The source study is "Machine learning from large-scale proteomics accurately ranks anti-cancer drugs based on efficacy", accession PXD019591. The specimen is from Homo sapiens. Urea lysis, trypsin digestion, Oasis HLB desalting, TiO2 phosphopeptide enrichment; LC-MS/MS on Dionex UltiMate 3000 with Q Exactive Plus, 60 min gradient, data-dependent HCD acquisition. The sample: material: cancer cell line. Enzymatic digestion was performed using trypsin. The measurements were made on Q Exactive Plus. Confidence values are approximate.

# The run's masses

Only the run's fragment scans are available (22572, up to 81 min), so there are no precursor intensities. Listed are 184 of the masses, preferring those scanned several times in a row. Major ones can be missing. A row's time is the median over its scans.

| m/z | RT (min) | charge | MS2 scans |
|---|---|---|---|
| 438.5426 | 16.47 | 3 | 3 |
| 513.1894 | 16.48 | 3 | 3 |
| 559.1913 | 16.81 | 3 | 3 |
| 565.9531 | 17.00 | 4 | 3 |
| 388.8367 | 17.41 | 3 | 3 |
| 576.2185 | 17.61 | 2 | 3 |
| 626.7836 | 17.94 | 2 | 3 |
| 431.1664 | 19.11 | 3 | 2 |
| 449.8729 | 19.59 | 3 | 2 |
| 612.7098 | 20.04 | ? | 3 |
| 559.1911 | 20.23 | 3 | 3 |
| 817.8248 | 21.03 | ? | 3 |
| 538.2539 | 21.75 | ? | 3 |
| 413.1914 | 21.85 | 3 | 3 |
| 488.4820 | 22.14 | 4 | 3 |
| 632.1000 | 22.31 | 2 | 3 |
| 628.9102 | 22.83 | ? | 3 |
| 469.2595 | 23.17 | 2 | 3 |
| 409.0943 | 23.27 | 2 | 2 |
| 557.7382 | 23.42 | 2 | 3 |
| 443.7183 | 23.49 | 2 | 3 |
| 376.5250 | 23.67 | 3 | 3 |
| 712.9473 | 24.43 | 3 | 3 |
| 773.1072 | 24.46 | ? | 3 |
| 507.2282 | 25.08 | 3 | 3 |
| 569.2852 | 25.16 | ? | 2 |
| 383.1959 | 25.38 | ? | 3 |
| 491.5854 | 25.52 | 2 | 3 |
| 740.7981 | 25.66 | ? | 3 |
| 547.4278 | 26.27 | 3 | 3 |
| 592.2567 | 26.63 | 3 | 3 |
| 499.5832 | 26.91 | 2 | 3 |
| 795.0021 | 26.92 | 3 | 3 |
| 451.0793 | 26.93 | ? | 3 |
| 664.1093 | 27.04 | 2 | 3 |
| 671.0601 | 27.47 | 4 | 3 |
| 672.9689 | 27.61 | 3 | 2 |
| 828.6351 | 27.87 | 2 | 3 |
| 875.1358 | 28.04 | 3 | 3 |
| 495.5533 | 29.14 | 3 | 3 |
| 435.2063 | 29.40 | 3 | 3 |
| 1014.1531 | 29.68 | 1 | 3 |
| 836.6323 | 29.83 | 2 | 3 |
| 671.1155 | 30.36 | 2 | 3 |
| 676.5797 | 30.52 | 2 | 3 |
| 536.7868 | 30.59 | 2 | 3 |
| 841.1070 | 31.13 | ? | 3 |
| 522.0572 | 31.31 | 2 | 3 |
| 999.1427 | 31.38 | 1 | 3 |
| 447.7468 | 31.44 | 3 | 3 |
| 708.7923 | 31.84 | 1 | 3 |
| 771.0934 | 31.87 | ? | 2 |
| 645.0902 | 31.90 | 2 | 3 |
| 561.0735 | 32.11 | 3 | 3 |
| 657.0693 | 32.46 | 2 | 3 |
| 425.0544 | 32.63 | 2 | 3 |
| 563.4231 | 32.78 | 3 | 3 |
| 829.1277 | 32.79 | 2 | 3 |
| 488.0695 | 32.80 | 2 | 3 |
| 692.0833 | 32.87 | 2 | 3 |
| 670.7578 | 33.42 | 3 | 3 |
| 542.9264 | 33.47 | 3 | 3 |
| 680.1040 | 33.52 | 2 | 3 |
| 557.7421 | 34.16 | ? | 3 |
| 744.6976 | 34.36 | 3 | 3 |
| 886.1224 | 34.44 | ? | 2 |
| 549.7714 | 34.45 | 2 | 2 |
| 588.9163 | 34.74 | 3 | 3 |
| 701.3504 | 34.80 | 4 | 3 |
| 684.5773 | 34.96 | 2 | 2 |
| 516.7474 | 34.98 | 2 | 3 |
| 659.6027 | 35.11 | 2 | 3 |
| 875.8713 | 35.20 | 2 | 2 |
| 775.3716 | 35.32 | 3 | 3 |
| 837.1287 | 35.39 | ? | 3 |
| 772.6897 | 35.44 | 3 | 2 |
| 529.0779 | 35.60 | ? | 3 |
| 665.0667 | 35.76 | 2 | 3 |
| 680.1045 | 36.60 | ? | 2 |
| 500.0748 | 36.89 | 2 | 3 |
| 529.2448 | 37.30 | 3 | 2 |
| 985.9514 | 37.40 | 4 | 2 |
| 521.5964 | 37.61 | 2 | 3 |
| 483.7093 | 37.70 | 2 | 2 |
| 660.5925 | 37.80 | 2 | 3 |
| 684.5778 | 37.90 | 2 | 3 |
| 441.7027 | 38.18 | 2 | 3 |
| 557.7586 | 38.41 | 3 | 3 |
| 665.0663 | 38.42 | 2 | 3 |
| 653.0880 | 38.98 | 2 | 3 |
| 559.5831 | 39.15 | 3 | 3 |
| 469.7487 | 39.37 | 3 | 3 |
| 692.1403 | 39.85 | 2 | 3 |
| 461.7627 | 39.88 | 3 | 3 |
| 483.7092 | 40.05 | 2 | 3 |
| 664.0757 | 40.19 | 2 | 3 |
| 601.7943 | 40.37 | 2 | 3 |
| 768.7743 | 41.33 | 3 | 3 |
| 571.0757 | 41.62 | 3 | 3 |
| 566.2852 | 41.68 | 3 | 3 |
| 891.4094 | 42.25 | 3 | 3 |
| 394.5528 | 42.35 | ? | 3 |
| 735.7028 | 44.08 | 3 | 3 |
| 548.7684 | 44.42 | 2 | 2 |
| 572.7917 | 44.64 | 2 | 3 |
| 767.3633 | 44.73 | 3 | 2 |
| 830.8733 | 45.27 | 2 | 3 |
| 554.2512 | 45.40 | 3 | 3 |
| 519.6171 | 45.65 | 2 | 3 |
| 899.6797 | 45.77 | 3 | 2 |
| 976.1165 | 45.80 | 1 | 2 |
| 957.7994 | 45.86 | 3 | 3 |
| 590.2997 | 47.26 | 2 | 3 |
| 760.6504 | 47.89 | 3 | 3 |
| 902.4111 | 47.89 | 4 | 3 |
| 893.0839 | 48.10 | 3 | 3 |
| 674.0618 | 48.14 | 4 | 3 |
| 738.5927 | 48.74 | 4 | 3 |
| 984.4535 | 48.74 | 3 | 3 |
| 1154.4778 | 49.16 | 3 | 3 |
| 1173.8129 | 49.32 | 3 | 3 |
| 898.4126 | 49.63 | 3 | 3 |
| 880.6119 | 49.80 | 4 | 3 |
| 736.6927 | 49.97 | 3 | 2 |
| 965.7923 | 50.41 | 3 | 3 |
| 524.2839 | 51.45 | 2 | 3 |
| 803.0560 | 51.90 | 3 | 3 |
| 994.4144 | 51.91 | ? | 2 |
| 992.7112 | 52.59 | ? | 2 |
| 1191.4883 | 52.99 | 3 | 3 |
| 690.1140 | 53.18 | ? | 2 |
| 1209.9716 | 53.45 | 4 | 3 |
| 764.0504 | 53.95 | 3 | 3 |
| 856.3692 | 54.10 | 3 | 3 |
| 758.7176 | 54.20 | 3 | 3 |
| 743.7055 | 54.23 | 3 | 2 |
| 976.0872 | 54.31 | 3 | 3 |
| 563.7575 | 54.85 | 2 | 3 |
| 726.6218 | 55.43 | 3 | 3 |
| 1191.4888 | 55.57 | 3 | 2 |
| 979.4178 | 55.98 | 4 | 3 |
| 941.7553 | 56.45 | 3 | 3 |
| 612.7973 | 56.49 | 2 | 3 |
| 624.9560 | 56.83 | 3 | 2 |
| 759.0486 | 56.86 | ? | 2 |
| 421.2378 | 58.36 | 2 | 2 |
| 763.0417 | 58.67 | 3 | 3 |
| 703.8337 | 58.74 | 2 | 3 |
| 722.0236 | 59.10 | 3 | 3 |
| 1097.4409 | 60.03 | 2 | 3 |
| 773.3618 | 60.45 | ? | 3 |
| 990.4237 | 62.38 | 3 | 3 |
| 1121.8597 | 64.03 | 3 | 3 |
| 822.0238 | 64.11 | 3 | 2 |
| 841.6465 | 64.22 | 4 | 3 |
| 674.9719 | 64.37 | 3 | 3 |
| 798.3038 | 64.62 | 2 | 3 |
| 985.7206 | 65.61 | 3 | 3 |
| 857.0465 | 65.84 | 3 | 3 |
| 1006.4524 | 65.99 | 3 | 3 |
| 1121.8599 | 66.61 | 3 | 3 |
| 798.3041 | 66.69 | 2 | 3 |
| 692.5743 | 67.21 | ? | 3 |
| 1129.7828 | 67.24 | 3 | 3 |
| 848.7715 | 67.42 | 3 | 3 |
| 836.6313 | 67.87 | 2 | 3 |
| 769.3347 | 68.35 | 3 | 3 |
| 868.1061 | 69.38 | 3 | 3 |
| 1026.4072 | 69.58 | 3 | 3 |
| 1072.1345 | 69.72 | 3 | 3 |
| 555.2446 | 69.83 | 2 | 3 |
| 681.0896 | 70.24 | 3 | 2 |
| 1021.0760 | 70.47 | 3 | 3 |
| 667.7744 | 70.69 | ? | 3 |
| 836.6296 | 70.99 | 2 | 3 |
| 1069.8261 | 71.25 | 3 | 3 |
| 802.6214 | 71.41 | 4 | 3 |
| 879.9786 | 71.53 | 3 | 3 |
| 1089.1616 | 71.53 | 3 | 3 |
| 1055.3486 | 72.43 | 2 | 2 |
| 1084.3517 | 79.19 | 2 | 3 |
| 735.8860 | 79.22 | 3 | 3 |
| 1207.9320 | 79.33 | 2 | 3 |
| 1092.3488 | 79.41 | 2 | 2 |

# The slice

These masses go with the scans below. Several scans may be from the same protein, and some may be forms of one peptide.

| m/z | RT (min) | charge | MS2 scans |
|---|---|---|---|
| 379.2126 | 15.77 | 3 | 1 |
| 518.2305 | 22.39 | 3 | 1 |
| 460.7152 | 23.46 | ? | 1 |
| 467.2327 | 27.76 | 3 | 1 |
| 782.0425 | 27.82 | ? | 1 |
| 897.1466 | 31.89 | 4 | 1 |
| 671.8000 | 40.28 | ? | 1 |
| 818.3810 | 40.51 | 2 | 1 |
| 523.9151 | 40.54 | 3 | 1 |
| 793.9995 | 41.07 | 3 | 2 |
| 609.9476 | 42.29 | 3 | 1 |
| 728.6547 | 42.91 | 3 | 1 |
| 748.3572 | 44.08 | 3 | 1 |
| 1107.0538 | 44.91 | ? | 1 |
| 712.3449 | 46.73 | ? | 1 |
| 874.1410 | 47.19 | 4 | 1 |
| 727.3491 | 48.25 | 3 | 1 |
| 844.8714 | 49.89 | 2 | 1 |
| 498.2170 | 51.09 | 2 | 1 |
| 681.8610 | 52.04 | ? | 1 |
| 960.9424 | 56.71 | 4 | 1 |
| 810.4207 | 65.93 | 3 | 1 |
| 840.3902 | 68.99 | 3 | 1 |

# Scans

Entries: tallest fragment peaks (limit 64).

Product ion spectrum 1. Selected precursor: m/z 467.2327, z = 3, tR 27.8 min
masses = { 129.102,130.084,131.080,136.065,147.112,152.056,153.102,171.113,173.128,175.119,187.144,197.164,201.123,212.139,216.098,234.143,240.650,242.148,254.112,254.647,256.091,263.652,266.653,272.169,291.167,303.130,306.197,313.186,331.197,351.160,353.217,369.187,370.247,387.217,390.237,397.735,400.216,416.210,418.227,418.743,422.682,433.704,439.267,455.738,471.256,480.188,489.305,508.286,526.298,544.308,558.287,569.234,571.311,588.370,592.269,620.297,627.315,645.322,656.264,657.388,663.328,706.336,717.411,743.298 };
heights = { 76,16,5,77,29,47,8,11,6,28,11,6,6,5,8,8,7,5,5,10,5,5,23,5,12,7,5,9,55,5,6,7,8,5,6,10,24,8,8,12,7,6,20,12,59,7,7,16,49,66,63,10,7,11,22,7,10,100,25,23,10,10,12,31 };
Possible identities:
* KIQSSLSSAS(+79.97)PSK	fairly confident
Protein: ORC ubiquitin ligase 1 (OBI1, Q5W0B1)
Assigned peaks:
y1-H2O	129.10
y1-NH3	130.08
y1	147.11
int SL-CO	173.13
int SL	201.12
int QS	216.10
y2	234.14
int IQ	242.15
b5-H2O++	263.65
int QSS	303.13
y3-H2O	313.19
y3	331.20
b3-NH3	353.22
b3	370.25
y4-H3PO4	400.22
int IQSS	416.21
b4-H2O	439.27
y5-H3PO4	471.26
y4-H2O	480.19
b5-H2O	526.30
b5	544.31
y6-H3PO4	558.29
y5	569.23
y7-H3PO4	645.32
y6	656.26
b6	657.39
y7	743.30

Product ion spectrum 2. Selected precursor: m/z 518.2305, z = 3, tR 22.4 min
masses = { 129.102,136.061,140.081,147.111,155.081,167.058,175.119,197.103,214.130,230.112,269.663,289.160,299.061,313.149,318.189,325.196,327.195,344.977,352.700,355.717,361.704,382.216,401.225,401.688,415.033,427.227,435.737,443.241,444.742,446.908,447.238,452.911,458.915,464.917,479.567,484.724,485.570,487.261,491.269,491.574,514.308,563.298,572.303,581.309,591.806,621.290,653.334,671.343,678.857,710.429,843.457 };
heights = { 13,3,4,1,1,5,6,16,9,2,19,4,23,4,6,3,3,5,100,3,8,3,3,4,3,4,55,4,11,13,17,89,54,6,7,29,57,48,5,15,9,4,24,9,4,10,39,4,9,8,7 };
Possible identities:
* GRPARPS(+79.97)PS(+79.97)PTGGR	confident
Protein: Centrosomal protein CCDC61 (CCDC61, Q9Y6R9)
Assigned peaks:
y1	175.12
b2-NH3	197.10
b2	214.13
b5++	269.66
y3	289.16
int PTGG	313.15
b6++	318.19
int RPA	325.20
b7-H3PO4++	352.70
b4	382.22
b8-H3PO4++	401.23
b7++	401.69
b9-H3PO4++	484.72
precursor-H3PO4+++	485.57
y5	487.26
y12-H3PO4++	621.29
y7-H3PO4	653.33

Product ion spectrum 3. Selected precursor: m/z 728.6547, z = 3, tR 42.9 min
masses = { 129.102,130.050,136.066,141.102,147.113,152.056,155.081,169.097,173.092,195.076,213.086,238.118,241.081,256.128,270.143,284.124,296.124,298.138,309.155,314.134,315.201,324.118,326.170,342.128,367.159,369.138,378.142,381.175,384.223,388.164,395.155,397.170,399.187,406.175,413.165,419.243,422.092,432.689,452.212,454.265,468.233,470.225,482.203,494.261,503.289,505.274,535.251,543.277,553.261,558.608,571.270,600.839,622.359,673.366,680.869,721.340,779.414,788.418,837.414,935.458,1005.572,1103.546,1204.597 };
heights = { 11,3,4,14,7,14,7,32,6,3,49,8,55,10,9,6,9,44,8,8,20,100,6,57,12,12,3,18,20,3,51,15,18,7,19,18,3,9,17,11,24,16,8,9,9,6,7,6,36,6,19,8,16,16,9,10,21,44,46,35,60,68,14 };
Possible identities:
* (+42.01)-S(+79.97)ETAPAETATPAPVEKS(+79.97)PAK	leaning
* (+42.01)-SET(+79.97)APAETATPAPVEKS(+79.97)PAK	doubtful
Same sequence; the site is what is uncertain.
Protein: Histone H1.5 (H1-5, P16401)
Assigned peaks under the best match:
y1-H2O	129.10
int AP-CO	141.10
y1	147.11
int TA-H2O	155.08
int AP	169.10
int TA	173.09
b2-H3PO4	241.08
int TAP	270.14
int PAE	298.14
y3	315.20
int PVE	326.17
b3-H3PO4	342.13
y4-H3PO4	384.22
int ETAP	399.19
b4-H3PO4	413.17
y8-H3PO4++	419.24
b3-H2O	422.09
int PVEK	454.27
y8++	468.23
int PAETA	470.23
y4	482.20
int PAPVE	494.26
y10-H3PO4++	503.29
y10-H2O++	543.28
int PAETAT	571.27
int PAPVEK	622.36
y16-H3PO4++	788.42
y16++	837.41
y8	935.46
y10-H3PO4	1005.57
y10	1103.55
y11	1204.60

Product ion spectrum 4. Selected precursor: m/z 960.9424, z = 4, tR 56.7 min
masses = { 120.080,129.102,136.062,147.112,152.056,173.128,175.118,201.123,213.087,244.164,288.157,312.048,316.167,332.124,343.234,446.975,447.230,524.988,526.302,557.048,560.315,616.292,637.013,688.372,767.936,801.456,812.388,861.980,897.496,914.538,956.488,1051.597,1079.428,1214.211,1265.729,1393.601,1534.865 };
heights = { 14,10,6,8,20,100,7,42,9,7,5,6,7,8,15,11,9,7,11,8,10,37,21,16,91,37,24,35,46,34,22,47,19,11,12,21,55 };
Possible identities:
* TVSSDGC(+57.02)ST(+79.97)PSREEGGC(+57.02)SLASTPATTLHLLQLSGQR	doubtful
* TVSSDGC(+57.02)S(+79.97)TPSREEGGC(+57.02)SLASTPATTLHLLQLSGQR	doubtful
* TVSSDGC(+57.02)STPS(+79.97)REEGGC(+57.02)SLASTPATTLHLLQLSGQR	doubtful
* TVSS(+79.97)DGC(+57.02)STPSREEGGC(+57.02)SLASTPATTLHLLQLSGQR	doubtful
Same sequence; the site is what is uncertain.
Protein: TP53-binding protein 1 (TP53BP1, Q12888), if the peptide is right
Assigned peaks under the best match:
a2	173.13
y1	175.12
b2	201.12
b3	288.16
y4	447.23
y9++	526.30
y5	560.32
y6	688.37
y14++	767.94
y7	801.46
y16++	861.98
y17++	897.50
y8	914.54
y9	1051.60
y34+++	1214.21
y11	1265.73
y14	1534.87

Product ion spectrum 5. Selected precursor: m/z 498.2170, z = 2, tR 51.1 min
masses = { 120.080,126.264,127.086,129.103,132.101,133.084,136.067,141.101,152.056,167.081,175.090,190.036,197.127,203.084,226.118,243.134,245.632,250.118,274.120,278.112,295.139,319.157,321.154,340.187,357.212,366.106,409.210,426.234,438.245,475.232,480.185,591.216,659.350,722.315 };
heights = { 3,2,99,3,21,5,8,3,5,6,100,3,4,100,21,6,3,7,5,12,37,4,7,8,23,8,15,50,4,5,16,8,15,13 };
Possible identities:
* AMAPTS(+79.97)PQI	fairly confident
* AMAPT(+79.97)SPQI	doubtful
Same sequence; the site is what is uncertain.
Protein: Large ribosomal subunit protein bL9m (MRPL9, Q9BYD2)
Assigned peaks under the best match:
y1	132.10
a2	175.09
b2	203.08
int PQ	226.12
y2-NH3	243.13
b3	274.12
y3-NH3	340.19
y3	357.21
int PTS(+79.97)	366.11
y4-H3PO4	426.23
int PTS(+79.97)PQ	591.22
y6	722.32

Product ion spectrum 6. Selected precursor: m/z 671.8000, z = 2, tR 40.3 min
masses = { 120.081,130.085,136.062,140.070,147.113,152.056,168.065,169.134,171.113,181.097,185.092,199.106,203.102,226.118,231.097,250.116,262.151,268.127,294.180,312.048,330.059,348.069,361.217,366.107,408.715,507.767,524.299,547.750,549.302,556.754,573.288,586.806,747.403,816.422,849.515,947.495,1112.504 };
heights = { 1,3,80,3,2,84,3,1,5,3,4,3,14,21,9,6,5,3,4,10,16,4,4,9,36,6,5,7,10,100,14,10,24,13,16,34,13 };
Possible identities:
* TEPTS(+79.97)PTPSAFK	confident
Protein: Proline and serine-rich protein 1 (PROSER1, Q86XN7)
Assigned peaks:
immonium F	120.08
y1-NH3	130.09
y1	147.11
int PT-CO	171.11
int PT-H2O	181.10
int PS	185.09
int PT	199.11
a2	203.10
b2	231.10
y2	294.18
int PTS(+79.97)	366.11
y8-H3PO4++	408.72
y10-H3PO4++	507.77
y10-H2O++	547.75
y5	549.30
y10++	556.75
y7	747.40
y8-H3PO4	816.42
y10	1112.50

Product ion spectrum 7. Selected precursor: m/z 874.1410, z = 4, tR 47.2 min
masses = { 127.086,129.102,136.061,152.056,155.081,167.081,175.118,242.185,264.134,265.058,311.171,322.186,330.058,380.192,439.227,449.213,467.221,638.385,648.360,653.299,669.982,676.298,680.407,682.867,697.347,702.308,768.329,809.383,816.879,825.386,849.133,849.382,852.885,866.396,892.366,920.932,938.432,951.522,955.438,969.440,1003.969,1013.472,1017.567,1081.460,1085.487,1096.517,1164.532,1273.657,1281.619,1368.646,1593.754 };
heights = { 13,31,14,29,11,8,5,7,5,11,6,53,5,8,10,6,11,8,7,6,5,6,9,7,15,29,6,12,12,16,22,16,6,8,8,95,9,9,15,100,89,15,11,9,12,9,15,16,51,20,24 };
Possible identities:
* LKPGGVGAPSSSS(+79.97)PSPS(+79.97)PSARPGPPPSEEAMDFR	doubtful
* LKPGGVGAPSSSSPS(+79.97)PS(+79.97)PSARPGPPPSEEAMDFR	doubtful
* LKPGGVGAPSSS(+79.97)SPSPS(+79.97)PSARPGPPPSEEAMDFR	doubtful
Same sequence; the site is what is uncertain.
Protein: Symplekin (SYMPK, Q92797)
Assigned peaks under the best match:
y1	175.12
b2	242.19
int PGGV	311.17
y2	322.19
int PGGVGA	439.23
b8	680.41
y19+++	702.31
y6	768.33
b27+++	866.40
y17++	920.93
b11	951.52
y18-H3PO4++	955.44
y19-H3PO4++	1003.97
y9	1081.46

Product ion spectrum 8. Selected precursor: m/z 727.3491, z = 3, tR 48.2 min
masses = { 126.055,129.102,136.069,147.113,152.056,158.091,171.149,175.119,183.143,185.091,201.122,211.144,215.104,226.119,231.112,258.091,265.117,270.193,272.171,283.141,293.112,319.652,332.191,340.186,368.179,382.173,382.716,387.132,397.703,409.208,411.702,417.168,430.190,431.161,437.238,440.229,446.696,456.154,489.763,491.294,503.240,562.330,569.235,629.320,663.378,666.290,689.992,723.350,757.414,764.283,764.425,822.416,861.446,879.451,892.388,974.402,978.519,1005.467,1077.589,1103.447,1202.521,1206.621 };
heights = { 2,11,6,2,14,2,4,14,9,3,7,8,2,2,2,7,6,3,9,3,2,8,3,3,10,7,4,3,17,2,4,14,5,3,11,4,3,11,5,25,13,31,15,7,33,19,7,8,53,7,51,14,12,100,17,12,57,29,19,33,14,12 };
Possible identities:
* IPC(+57.02)ES(+79.97)PPLEVVDTTASTKR	confident
Protein: Proliferation marker protein Ki-67 (MKI67, P46013)
Assigned peaks:
y1-NH3	158.09
y1	175.12
b2	211.14
int VD	215.10
int PC(+57.02)	258.09
y6++	332.19
int PLE	340.19
y7++	382.72
int PC(+57.02)E	387.13
int PPLE	437.24
y8++	440.23
y9++	489.76
y4	491.29
y5	562.33
b5-H3PO4	569.24
y6	663.38
b6-H3PO4	666.29
y14++	757.41
y7	764.43
y8-H2O	861.45
y8	879.45
b8	974.40
y9	978.52
b9-H3PO4	1005.47
y10	1077.59
b9	1103.45
b10	1202.52
y11	1206.62

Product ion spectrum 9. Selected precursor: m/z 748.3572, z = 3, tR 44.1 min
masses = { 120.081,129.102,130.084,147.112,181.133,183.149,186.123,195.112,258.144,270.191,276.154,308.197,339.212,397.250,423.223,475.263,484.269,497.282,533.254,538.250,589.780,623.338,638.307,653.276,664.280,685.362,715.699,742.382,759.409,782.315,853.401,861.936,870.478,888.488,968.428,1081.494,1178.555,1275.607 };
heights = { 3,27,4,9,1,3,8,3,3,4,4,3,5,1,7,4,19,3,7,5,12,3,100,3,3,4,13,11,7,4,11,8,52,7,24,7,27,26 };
Possible identities:
* RLS(+79.97)SASTGKPPLSVEDDFEK	leaning
* RLSS(+79.97)ASTGKPPLSVEDDFEK	doubtful
Same sequence; the site is what is uncertain.
Protein: Zinc finger CCCH domain-containing protein 11A (ZC3H11A, O75152) (or a close relative)
Assigned peaks under the best match:
immonium F	120.08
y1-H2O	129.10
y1-NH3	130.08
y1	147.11
int GK	186.12
int PP	195.11
y2-H2O	258.14
b2	270.19
y2	276.15
int PPL	308.20
b3-H3PO4	339.21
y3	423.22
b10-H3PO4++	484.27
b5-H3PO4	497.28
b10++	533.25
y4	538.25
y10++	589.78
int PPLSVE	623.34
y11++	638.31
y5	653.28
b6-H2O	664.28
b7-H3PO4	685.36
precursor-H3PO4+++	715.70
b8-H3PO4	742.38
y6	782.32
b16++	853.40
b17-H3PO4++	861.94
b9-H3PO4	870.48
y8	968.43
y9	1081.49
y10	1178.56
y11	1275.61

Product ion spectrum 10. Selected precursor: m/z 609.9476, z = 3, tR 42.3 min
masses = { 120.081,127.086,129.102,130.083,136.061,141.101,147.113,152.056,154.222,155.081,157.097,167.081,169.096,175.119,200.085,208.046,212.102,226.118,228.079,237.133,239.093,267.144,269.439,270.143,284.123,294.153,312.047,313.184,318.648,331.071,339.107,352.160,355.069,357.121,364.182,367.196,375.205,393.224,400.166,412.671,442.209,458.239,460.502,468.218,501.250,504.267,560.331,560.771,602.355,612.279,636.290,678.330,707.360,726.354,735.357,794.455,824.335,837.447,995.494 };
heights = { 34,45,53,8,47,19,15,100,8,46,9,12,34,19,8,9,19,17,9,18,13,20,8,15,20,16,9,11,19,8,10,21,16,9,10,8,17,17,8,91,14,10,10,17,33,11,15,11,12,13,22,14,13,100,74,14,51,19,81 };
Possible identities:
* GPGMGVHVPATPQGS(+79.97)PMK	confident
Protein: Tubulin-specific chaperone cofactor E-like protein (TBCEL, Q5QJ74)
Assigned peaks:
a2	127.09
y1-H2O	129.10
int PA-CO	141.10
y1	147.11
b2	155.08
int GV	157.10
int PA	169.10
b3	212.10
int PQ	226.12
int VH	237.13
int PAT	270.14
int GVH	294.15
b7++	318.65
int PATP	367.20
y3	375.21
int GVHV	393.22
b5	400.17
y7++	412.67
int PGMGV	442.21
y5-H3PO4	501.25
b7	636.29
b15-H3PO4++	678.33
a8	707.36
y7-H3PO4	726.35
b8	735.36
y7	824.34
y10-H3PO4	995.49

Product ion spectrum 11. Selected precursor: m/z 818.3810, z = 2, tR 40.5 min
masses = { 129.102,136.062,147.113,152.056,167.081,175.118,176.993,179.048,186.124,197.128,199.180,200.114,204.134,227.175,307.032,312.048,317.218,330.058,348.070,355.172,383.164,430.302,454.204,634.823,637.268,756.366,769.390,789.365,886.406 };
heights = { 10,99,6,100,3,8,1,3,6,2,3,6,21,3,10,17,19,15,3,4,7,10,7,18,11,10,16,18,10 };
Possible identities:
* STGHANS(+79.97)PC(+57.02)TIIIGK	fairly confident
* STGHANSPC(+57.02)T(+79.97)IIIGK	doubtful
Same sequence; the site is what is uncertain.
Protein: Proliferation marker protein Ki-67 (MKI67, P46013)
Assigned peaks under the best match:
y1-H2O	129.10
y1	147.11
y2-H2O	186.12
y2	204.13
y3	317.22
a4	355.17
b4	383.16
y4	430.30
b5	454.20
b7-H3PO4	637.27
precursor-H3PO4++	769.39

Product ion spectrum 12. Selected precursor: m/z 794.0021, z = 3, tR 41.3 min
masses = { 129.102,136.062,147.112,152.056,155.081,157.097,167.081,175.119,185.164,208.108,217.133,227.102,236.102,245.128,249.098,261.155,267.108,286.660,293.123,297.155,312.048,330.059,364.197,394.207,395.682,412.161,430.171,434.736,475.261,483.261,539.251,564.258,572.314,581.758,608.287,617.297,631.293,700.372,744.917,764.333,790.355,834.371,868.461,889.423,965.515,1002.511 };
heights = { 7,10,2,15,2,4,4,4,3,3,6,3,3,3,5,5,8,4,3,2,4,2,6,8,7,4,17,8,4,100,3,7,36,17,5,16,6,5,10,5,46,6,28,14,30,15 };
Possible identities:
* EHYPVSS(+79.97)PSS(+79.97)PSPPAQPGGVSR	doubtful
* EHYPVS(+79.97)SPSS(+79.97)PSPPAQPGGVSR	doubtful
* EHYPVSS(+79.97)PSSPS(+79.97)PPAQPGGVSR	doubtful
* EHYPVSSPSS(+79.97)PS(+79.97)PPAQPGGVSR	doubtful
Same sequence; the site is what is uncertain.
Protein: Ankyrin repeat domain-containing protein 17 (ANKRD17, O75179), if the peptide is right
Assigned peaks under the best match:
int GV-CO	129.10
int PG	155.08
int GV	157.10
y1	175.12
b2-H2O	249.10
b2	267.11
y6++	286.66
int PAQ	297.16
int PPAQ	394.21
b3-H2O	412.16
b3	430.17
y9++	434.74
y5	475.26
y10++	483.26
y6	572.31
b5-H2O	608.29
y7	700.37
y9	868.46
y10	965.52

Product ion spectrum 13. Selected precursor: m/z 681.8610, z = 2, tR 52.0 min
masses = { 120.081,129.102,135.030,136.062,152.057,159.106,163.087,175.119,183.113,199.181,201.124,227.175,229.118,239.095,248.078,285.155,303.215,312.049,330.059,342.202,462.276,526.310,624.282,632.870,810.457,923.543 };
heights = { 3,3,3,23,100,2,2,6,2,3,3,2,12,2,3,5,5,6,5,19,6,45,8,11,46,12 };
Possible identities:
* LDLLGNLPGS(+79.97)KR	confident
Protein: Proliferation marker protein Ki-67 (MKI67, P46013)
Assigned peaks:
y1	175.12
int LL-CO	199.18
a2	201.12
int LL	227.18
b2	229.12
int LGN	285.16
y2	303.22
b3	342.20
y9-H3PO4++	462.28
y5-H3PO4	526.31
y5	624.28
precursor-H3PO4++	632.87
y8-H3PO4	810.46
y9-H3PO4	923.54

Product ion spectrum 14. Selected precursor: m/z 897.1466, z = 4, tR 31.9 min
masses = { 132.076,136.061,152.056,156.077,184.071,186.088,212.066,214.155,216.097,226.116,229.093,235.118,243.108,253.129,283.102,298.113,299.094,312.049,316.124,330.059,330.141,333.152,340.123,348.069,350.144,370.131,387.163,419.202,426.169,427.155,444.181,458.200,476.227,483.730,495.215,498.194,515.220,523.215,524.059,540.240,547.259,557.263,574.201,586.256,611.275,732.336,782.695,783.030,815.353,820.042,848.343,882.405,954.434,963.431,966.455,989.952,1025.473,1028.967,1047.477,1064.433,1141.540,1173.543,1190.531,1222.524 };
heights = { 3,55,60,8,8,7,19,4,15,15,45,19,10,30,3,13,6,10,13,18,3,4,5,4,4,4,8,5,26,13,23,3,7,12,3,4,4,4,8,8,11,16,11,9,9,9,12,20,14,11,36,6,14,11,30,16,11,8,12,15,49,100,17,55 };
Possible identities:
* NNSQIASGQNQPQAAAGSHQLSM(+15.99)GQPHNAAGPS(+79.97)PH	fairly confident
Protein: Rho GTPase-activating protein 17 (ARHGAP17, Q68EM7)
Assigned peaks:
y1	156.08
int GQ	186.09
b2-NH3	212.07
int SQ	216.10
int QP	226.12
b2	229.09
y2-H2O	235.12
int QN	243.11
y2	253.13
b3-H2O	298.11
b3-NH3	299.09
b3	316.12
int NSQ	330.14
int SGQN	387.16
y4-H3PO4	419.20
b4-H2O	426.17
b4-NH3	427.16
b4	444.18
y5-H3PO4	476.23
y10-H3PO4++	483.73
b5-NH3	540.24
y6-H3PO4	547.26
b5	557.26
y5	574.20
b6-NH3	611.28
y8-H3PO4	732.34
y24+++	815.35
b9-H2O	882.41
y19-H3PO4++	954.43
y10-H3PO4	966.46
y20-H3PO4++	989.95
y21-H3PO4++	1025.47
y10	1064.43
y24-H3PO4++	1173.54
y24-CH4SO++	1190.53
y24++	1222.52

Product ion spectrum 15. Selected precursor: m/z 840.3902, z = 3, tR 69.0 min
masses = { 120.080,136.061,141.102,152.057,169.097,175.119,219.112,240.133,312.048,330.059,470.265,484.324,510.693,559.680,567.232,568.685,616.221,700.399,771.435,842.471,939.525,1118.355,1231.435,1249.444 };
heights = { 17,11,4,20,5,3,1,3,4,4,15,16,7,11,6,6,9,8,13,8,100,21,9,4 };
Possible identities:
* RGS(+79.97)SGS(+79.97)VDETLFALPAASEPVIR	doubtful
* RGSS(+79.97)GS(+79.97)VDETLFALPAASEPVIR	doubtful
* RGS(+79.97)S(+79.97)GSVDETLFALPAASEPVIR	doubtful
Same sequence; the site is what is uncertain.
Protein: Reticulon-4 (RTN4, Q9NQC3)
Assigned peaks under the best match:
immonium F	120.08
int PA-CO	141.10
int PA	169.10
y1	175.12
int FA	219.11
int PAA	240.13
y9++	470.27
y4	484.32
b10-H2O++	559.68
b10++	568.69
b11-H2O++	616.22
y6	700.40
y7	771.44
y8	842.47
y9	939.53
b10-H2O	1118.36
b11-H2O	1231.44
b11	1249.44

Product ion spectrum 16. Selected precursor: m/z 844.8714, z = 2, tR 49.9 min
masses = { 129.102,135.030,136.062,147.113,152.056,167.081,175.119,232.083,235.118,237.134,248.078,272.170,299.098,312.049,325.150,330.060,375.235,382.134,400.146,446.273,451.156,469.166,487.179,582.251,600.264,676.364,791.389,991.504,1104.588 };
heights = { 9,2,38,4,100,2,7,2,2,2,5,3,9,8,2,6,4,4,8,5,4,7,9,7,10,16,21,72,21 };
Possible identities:
* GS(+79.97)GDTSISIDTEASIR	tentative
* GSGDT(+79.97)SISIDTEASIR	doubtful
* GSGDTS(+79.97)ISIDTEASIR	doubtful
Same sequence; the site is what is uncertain.
Protein: Leucine-rich repeat flightless-interacting protein 1 (LRRFIP1, Q32MZ4)
Assigned peaks under the best match:
y1	175.12
b4-H3PO4	299.10
y3	375.24
b5-H3PO4	400.15
y4	446.27
b6-H3PO4	487.18
b7-H3PO4	600.26
y6	676.36
y7	791.39
y9	991.50
y10	1104.59

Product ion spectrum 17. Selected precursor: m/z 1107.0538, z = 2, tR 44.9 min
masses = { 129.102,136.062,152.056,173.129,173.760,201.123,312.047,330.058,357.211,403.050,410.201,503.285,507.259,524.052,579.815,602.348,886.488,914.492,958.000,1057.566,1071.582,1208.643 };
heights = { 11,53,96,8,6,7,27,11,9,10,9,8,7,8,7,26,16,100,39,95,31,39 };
Possible identities:
* TVSPGSVS(+79.97)PIHGQGQVVENLK	tentative
* TVSPGS(+79.97)VSPIHGQGQVVENLK	doubtful
Same sequence; the site is what is uncertain.
Protein: Intersectin-2 (ITSN2, Q9NZM3)
Assigned peaks under the best match:
y1-H2O	129.10
a2	173.13
b2	201.12
y3-NH3	357.21
y4	503.29
y5	602.35
y8	886.49
y18-H3PO4++	914.49
y19-H3PO4++	958.00
y10	1071.58
y11	1208.64

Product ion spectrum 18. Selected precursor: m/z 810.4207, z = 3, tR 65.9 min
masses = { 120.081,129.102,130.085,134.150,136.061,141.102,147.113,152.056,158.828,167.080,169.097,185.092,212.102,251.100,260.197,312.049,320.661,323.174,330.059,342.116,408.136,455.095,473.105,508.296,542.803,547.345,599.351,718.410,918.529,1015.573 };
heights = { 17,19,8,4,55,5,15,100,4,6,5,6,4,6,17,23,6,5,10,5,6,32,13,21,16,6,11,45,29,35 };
Possible identities:
* KPAFNLSAFGTLS(+79.97)PSLGNSSILK	leaning
Protein: Nuclear pore complex protein Nup153 (NUP153, P49790), if the peptide is right
Assigned peaks:
immonium F	120.08
y1-H2O	129.10
y1-NH3	130.09
int PA-CO	141.10
y1	147.11
int PS-H2O	167.08
int PA	169.10
int PS	185.09
y2	260.20
y10++	508.30
y11-H3PO4++	542.80
y5	547.35
y12-H3PO4++	599.35
y7	718.41
y9	918.53
y10	1015.57

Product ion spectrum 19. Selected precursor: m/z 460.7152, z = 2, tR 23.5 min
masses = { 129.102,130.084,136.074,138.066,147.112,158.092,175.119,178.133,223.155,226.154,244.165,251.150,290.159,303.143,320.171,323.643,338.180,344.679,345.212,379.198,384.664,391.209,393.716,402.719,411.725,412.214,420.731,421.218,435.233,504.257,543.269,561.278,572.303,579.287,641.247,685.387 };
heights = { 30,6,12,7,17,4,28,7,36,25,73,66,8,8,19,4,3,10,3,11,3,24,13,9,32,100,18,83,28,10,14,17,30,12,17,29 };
Possible identities:
* HLSAS(+79.97)TPK	leaning
* HLS(+79.97)ASTPK	doubtful
* HLSAST(+79.97)PK	doubtful
Same sequence; the site is what is uncertain.
Protein: Protein capicua homolog (CIC, Q96RK0)
Assigned peaks under the best match:
y1-H2O	129.10
y1-NH3	130.08
y1	147.11
a2	223.16
y2-H2O	226.15
y2	244.17
b2	251.15
b3-H2O	320.17
b3	338.18
y3	345.21
b4-H2O	391.21
precursor-H3PO4++	411.73
y6-H3PO4	572.30
b6-H3PO4	579.29
y7-H3PO4	685.39

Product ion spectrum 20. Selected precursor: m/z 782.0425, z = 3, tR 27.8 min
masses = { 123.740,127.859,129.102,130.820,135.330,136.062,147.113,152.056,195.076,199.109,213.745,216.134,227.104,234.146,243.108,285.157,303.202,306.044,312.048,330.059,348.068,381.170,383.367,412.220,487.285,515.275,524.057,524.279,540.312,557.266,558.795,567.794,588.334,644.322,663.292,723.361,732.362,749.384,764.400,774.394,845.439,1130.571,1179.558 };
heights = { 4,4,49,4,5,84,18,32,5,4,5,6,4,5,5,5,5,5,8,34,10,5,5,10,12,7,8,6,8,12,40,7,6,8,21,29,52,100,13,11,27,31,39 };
Possible identities:
* KGEQGGPPPKAS(+79.97)PSTAGETPSGVK	fairly confident
Protein: Translation initiation factor eIF2B subunit delta (EIF2B4, Q9UI10)
Assigned peaks:
y1-H2O	129.10
y1	147.11
int QGG	243.11
y3	303.20
y5	487.29
b11-H2O++	515.28
b11++	524.28
b6	557.27
b12-H3PO4++	558.80
y6	588.33
precursor-H3PO4+++	749.38
y8	774.39
y9	845.44
y12	1130.57

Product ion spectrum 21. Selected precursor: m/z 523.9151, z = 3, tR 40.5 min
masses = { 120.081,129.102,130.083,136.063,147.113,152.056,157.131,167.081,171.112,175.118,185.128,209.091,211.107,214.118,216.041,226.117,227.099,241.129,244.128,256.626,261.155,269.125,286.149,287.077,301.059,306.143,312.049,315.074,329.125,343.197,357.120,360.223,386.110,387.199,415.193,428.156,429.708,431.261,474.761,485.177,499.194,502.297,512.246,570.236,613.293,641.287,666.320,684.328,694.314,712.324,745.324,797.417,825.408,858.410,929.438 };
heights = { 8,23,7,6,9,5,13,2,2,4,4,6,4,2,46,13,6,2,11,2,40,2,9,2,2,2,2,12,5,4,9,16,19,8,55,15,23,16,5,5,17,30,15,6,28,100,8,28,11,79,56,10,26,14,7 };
Possible identities:
* REEPEALY(+79.97)AAVNK	confident
Protein: Intersectin-2 (ITSN2, Q9NZM3)
Assigned peaks:
y1-H2O	129.10
y1	147.11
int AL-CO	157.13
int AV	171.11
int AL	185.13
int VN	214.12
immonium Y(ph)	216.04
y2-NH3	244.13
b4++	256.63
y2	261.16
b2-NH3	269.13
b2	286.15
int Y(+79.97)A-CO	287.08
int Y(+79.97)A	315.07
int LY(+79.97)-CO	329.13
y3-NH3	343.20
int LY(+79.97)	357.12
y3	360.22
int Y(+79.97)AA	386.11
a3	387.20
b3	415.19
int ALY(+79.97)	428.16
y7++	429.71
y4	431.26
int Y(+79.97)AAV	485.18
int ALY(+79.97)A	499.19
y5	502.30
b4	512.25
b9++	570.24
a5	613.29
b5	641.29
a6	684.33
b6-H2O	694.31
b6	712.32
y6	745.32
a7	797.42
b7	825.41
y7	858.41
y8	929.44

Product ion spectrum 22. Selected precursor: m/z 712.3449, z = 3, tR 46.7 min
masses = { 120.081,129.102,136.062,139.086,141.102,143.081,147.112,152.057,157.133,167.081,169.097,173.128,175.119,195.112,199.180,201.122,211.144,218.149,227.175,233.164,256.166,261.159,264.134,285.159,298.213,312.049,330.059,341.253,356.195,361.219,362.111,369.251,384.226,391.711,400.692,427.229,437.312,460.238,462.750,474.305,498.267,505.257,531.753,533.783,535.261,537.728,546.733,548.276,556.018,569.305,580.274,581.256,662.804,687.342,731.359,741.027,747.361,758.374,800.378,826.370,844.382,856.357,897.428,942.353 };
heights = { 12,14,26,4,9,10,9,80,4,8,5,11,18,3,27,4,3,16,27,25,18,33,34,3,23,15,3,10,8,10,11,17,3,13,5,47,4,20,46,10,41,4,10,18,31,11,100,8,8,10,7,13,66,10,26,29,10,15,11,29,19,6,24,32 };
Possible identities:
* LAQQQAAAAAAAAAAASQQGS(+79.97)AK	doubtful
* LAQQQAAAAAAAAAAAS(+79.97)QQGSAK	doubtful
Same sequence; the site is what is uncertain.
Protein: F-box-like/WD repeat-containing protein TBL1XR1 (TBL1XR1, Q9BZK7), if the peptide is right
Assigned peaks under the best match:
y1-H2O	129.10
y1	147.11
a2	157.13
y2-NH3	201.12
y2	218.15
b5	569.31
y7-H3PO4	687.34
y8-H3PO4	758.37
y8	856.36

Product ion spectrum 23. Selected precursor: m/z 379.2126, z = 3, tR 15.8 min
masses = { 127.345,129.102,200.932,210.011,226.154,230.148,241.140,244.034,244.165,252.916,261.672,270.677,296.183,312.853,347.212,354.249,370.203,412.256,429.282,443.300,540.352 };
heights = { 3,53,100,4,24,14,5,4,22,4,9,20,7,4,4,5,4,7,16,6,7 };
Possible identities:
* KATKS(+79.97)PAKPK	fairly confident
Protein: Histone H1.5 (H1-5, P16401)
Assigned peaks:
y1-H2O	129.10
y2-H2O	226.15
y2	244.17
y5++	270.68
y3-H2O	354.25
b4-NH3	412.26
b4	429.28
y4	443.30
y5	540.35

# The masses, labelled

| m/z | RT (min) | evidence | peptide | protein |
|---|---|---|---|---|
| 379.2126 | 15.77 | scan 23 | KATKS(+79.97)PAKPK | H1-5 |
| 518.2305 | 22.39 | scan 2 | GRPARPS(+79.97)PS(+79.97)PTGGR | CCDC61 |
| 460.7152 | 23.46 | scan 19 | HLSAS(+79.97)TPK (site uncertain) | CIC |
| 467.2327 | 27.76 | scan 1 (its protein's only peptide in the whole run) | KIQSSLSSAS(+79.97)PSK | OBI1 (rests on one peptide) |
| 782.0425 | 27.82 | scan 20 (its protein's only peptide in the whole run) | KGEQGGPPPKAS(+79.97)PSTAGETPSGVK | EIF2B4 (rests on one peptide) |
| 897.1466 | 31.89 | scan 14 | NNSQIASGQNQPQAAAGSHQLSM(+15.99)GQPHNAAGPS(+79.97)PH | ARHGAP17 |
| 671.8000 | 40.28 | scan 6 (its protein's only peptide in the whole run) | TEPTS(+79.97)PTPSAFK | PROSER1 (rests on one peptide) |
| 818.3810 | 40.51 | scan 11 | STGHANS(+79.97)PC(+57.02)TIIIGK (site uncertain) | MKI67 |
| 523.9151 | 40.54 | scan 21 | REEPEALY(+79.97)AAVNK | ITSN2 |
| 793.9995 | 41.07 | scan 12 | EHYPVSS(+79.97)PSS(+79.97)PSPPAQPGGVSR (only a guess) | ANKRD17, if the peptide is right |
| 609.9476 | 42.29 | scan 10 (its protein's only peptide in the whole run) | GPGMGVHVPATPQGS(+79.97)PMK | TBCEL (rests on one peptide) |
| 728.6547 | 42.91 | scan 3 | (+42.01)-S(+79.97)ETAPAETATPAPVEKS(+79.97)PAK (site uncertain) | H1-5 |
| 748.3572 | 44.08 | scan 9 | RLS(+79.97)SASTGKPPLSVEDDFEK (site uncertain) | ZC3H11A (or a close relative) |
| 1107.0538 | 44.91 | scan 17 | TVSPGSVS(+79.97)PIHGQGQVVENLK (site uncertain) | ITSN2 |
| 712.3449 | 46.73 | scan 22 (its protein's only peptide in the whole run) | LAQQQAAAAAAAAAAASQQGS(+79.97)AK (only a guess) | TBL1XR1, if the peptide is right (rests on one peptide) |
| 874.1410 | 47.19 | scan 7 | LKPGGVGAPSSSS(+79.97)PSPS(+79.97)PSARPGPPPSEEAMDFR (site uncertain) | SYMPK |
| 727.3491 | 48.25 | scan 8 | IPC(+57.02)ES(+79.97)PPLEVVDTTASTKR | MKI67 |
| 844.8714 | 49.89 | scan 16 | GS(+79.97)GDTSISIDTEASIR (site uncertain) | LRRFIP1 |
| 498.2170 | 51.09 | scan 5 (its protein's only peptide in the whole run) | AMAPTS(+79.97)PQI (site uncertain) | MRPL9 (rests on one peptide) |
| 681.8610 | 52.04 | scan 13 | LDLLGNLPGS(+79.97)KR | MKI67 |
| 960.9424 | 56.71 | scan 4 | TVSSDGC(+57.02)ST(+79.97)PSREEGGC(+57.02)SLASTPATTLHLLQLSGQR (only a guess) | TP53BP1, if the peptide is right |
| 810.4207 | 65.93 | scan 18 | KPAFNLSAFGTLS(+79.97)PSLGNSSILK (uncertain) | NUP153, if the peptide is right |
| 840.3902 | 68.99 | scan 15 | RGS(+79.97)SGS(+79.97)VDETLFALPAASEPVIR (site uncertain) | RTN4 |

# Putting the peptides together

- Scans 3 and 23: 2 peptides of Histone H1.5 (H1-5, P16401). These scans cover residues 2-21 and 185-194 of its 226 residues.
- Scans 8, 11 and 13: 3 peptides of Proliferation marker protein Ki-67 (MKI67, P46013). These scans cover residues 707-721, 1928-1939 and 2704-2722 of its 3256 residues.
- Scans 17 and 21: 2 peptides of Intersectin-2 (ITSN2, Q9NZM3). These scans cover residues 882-902 and 961-973 of its 1697 residues.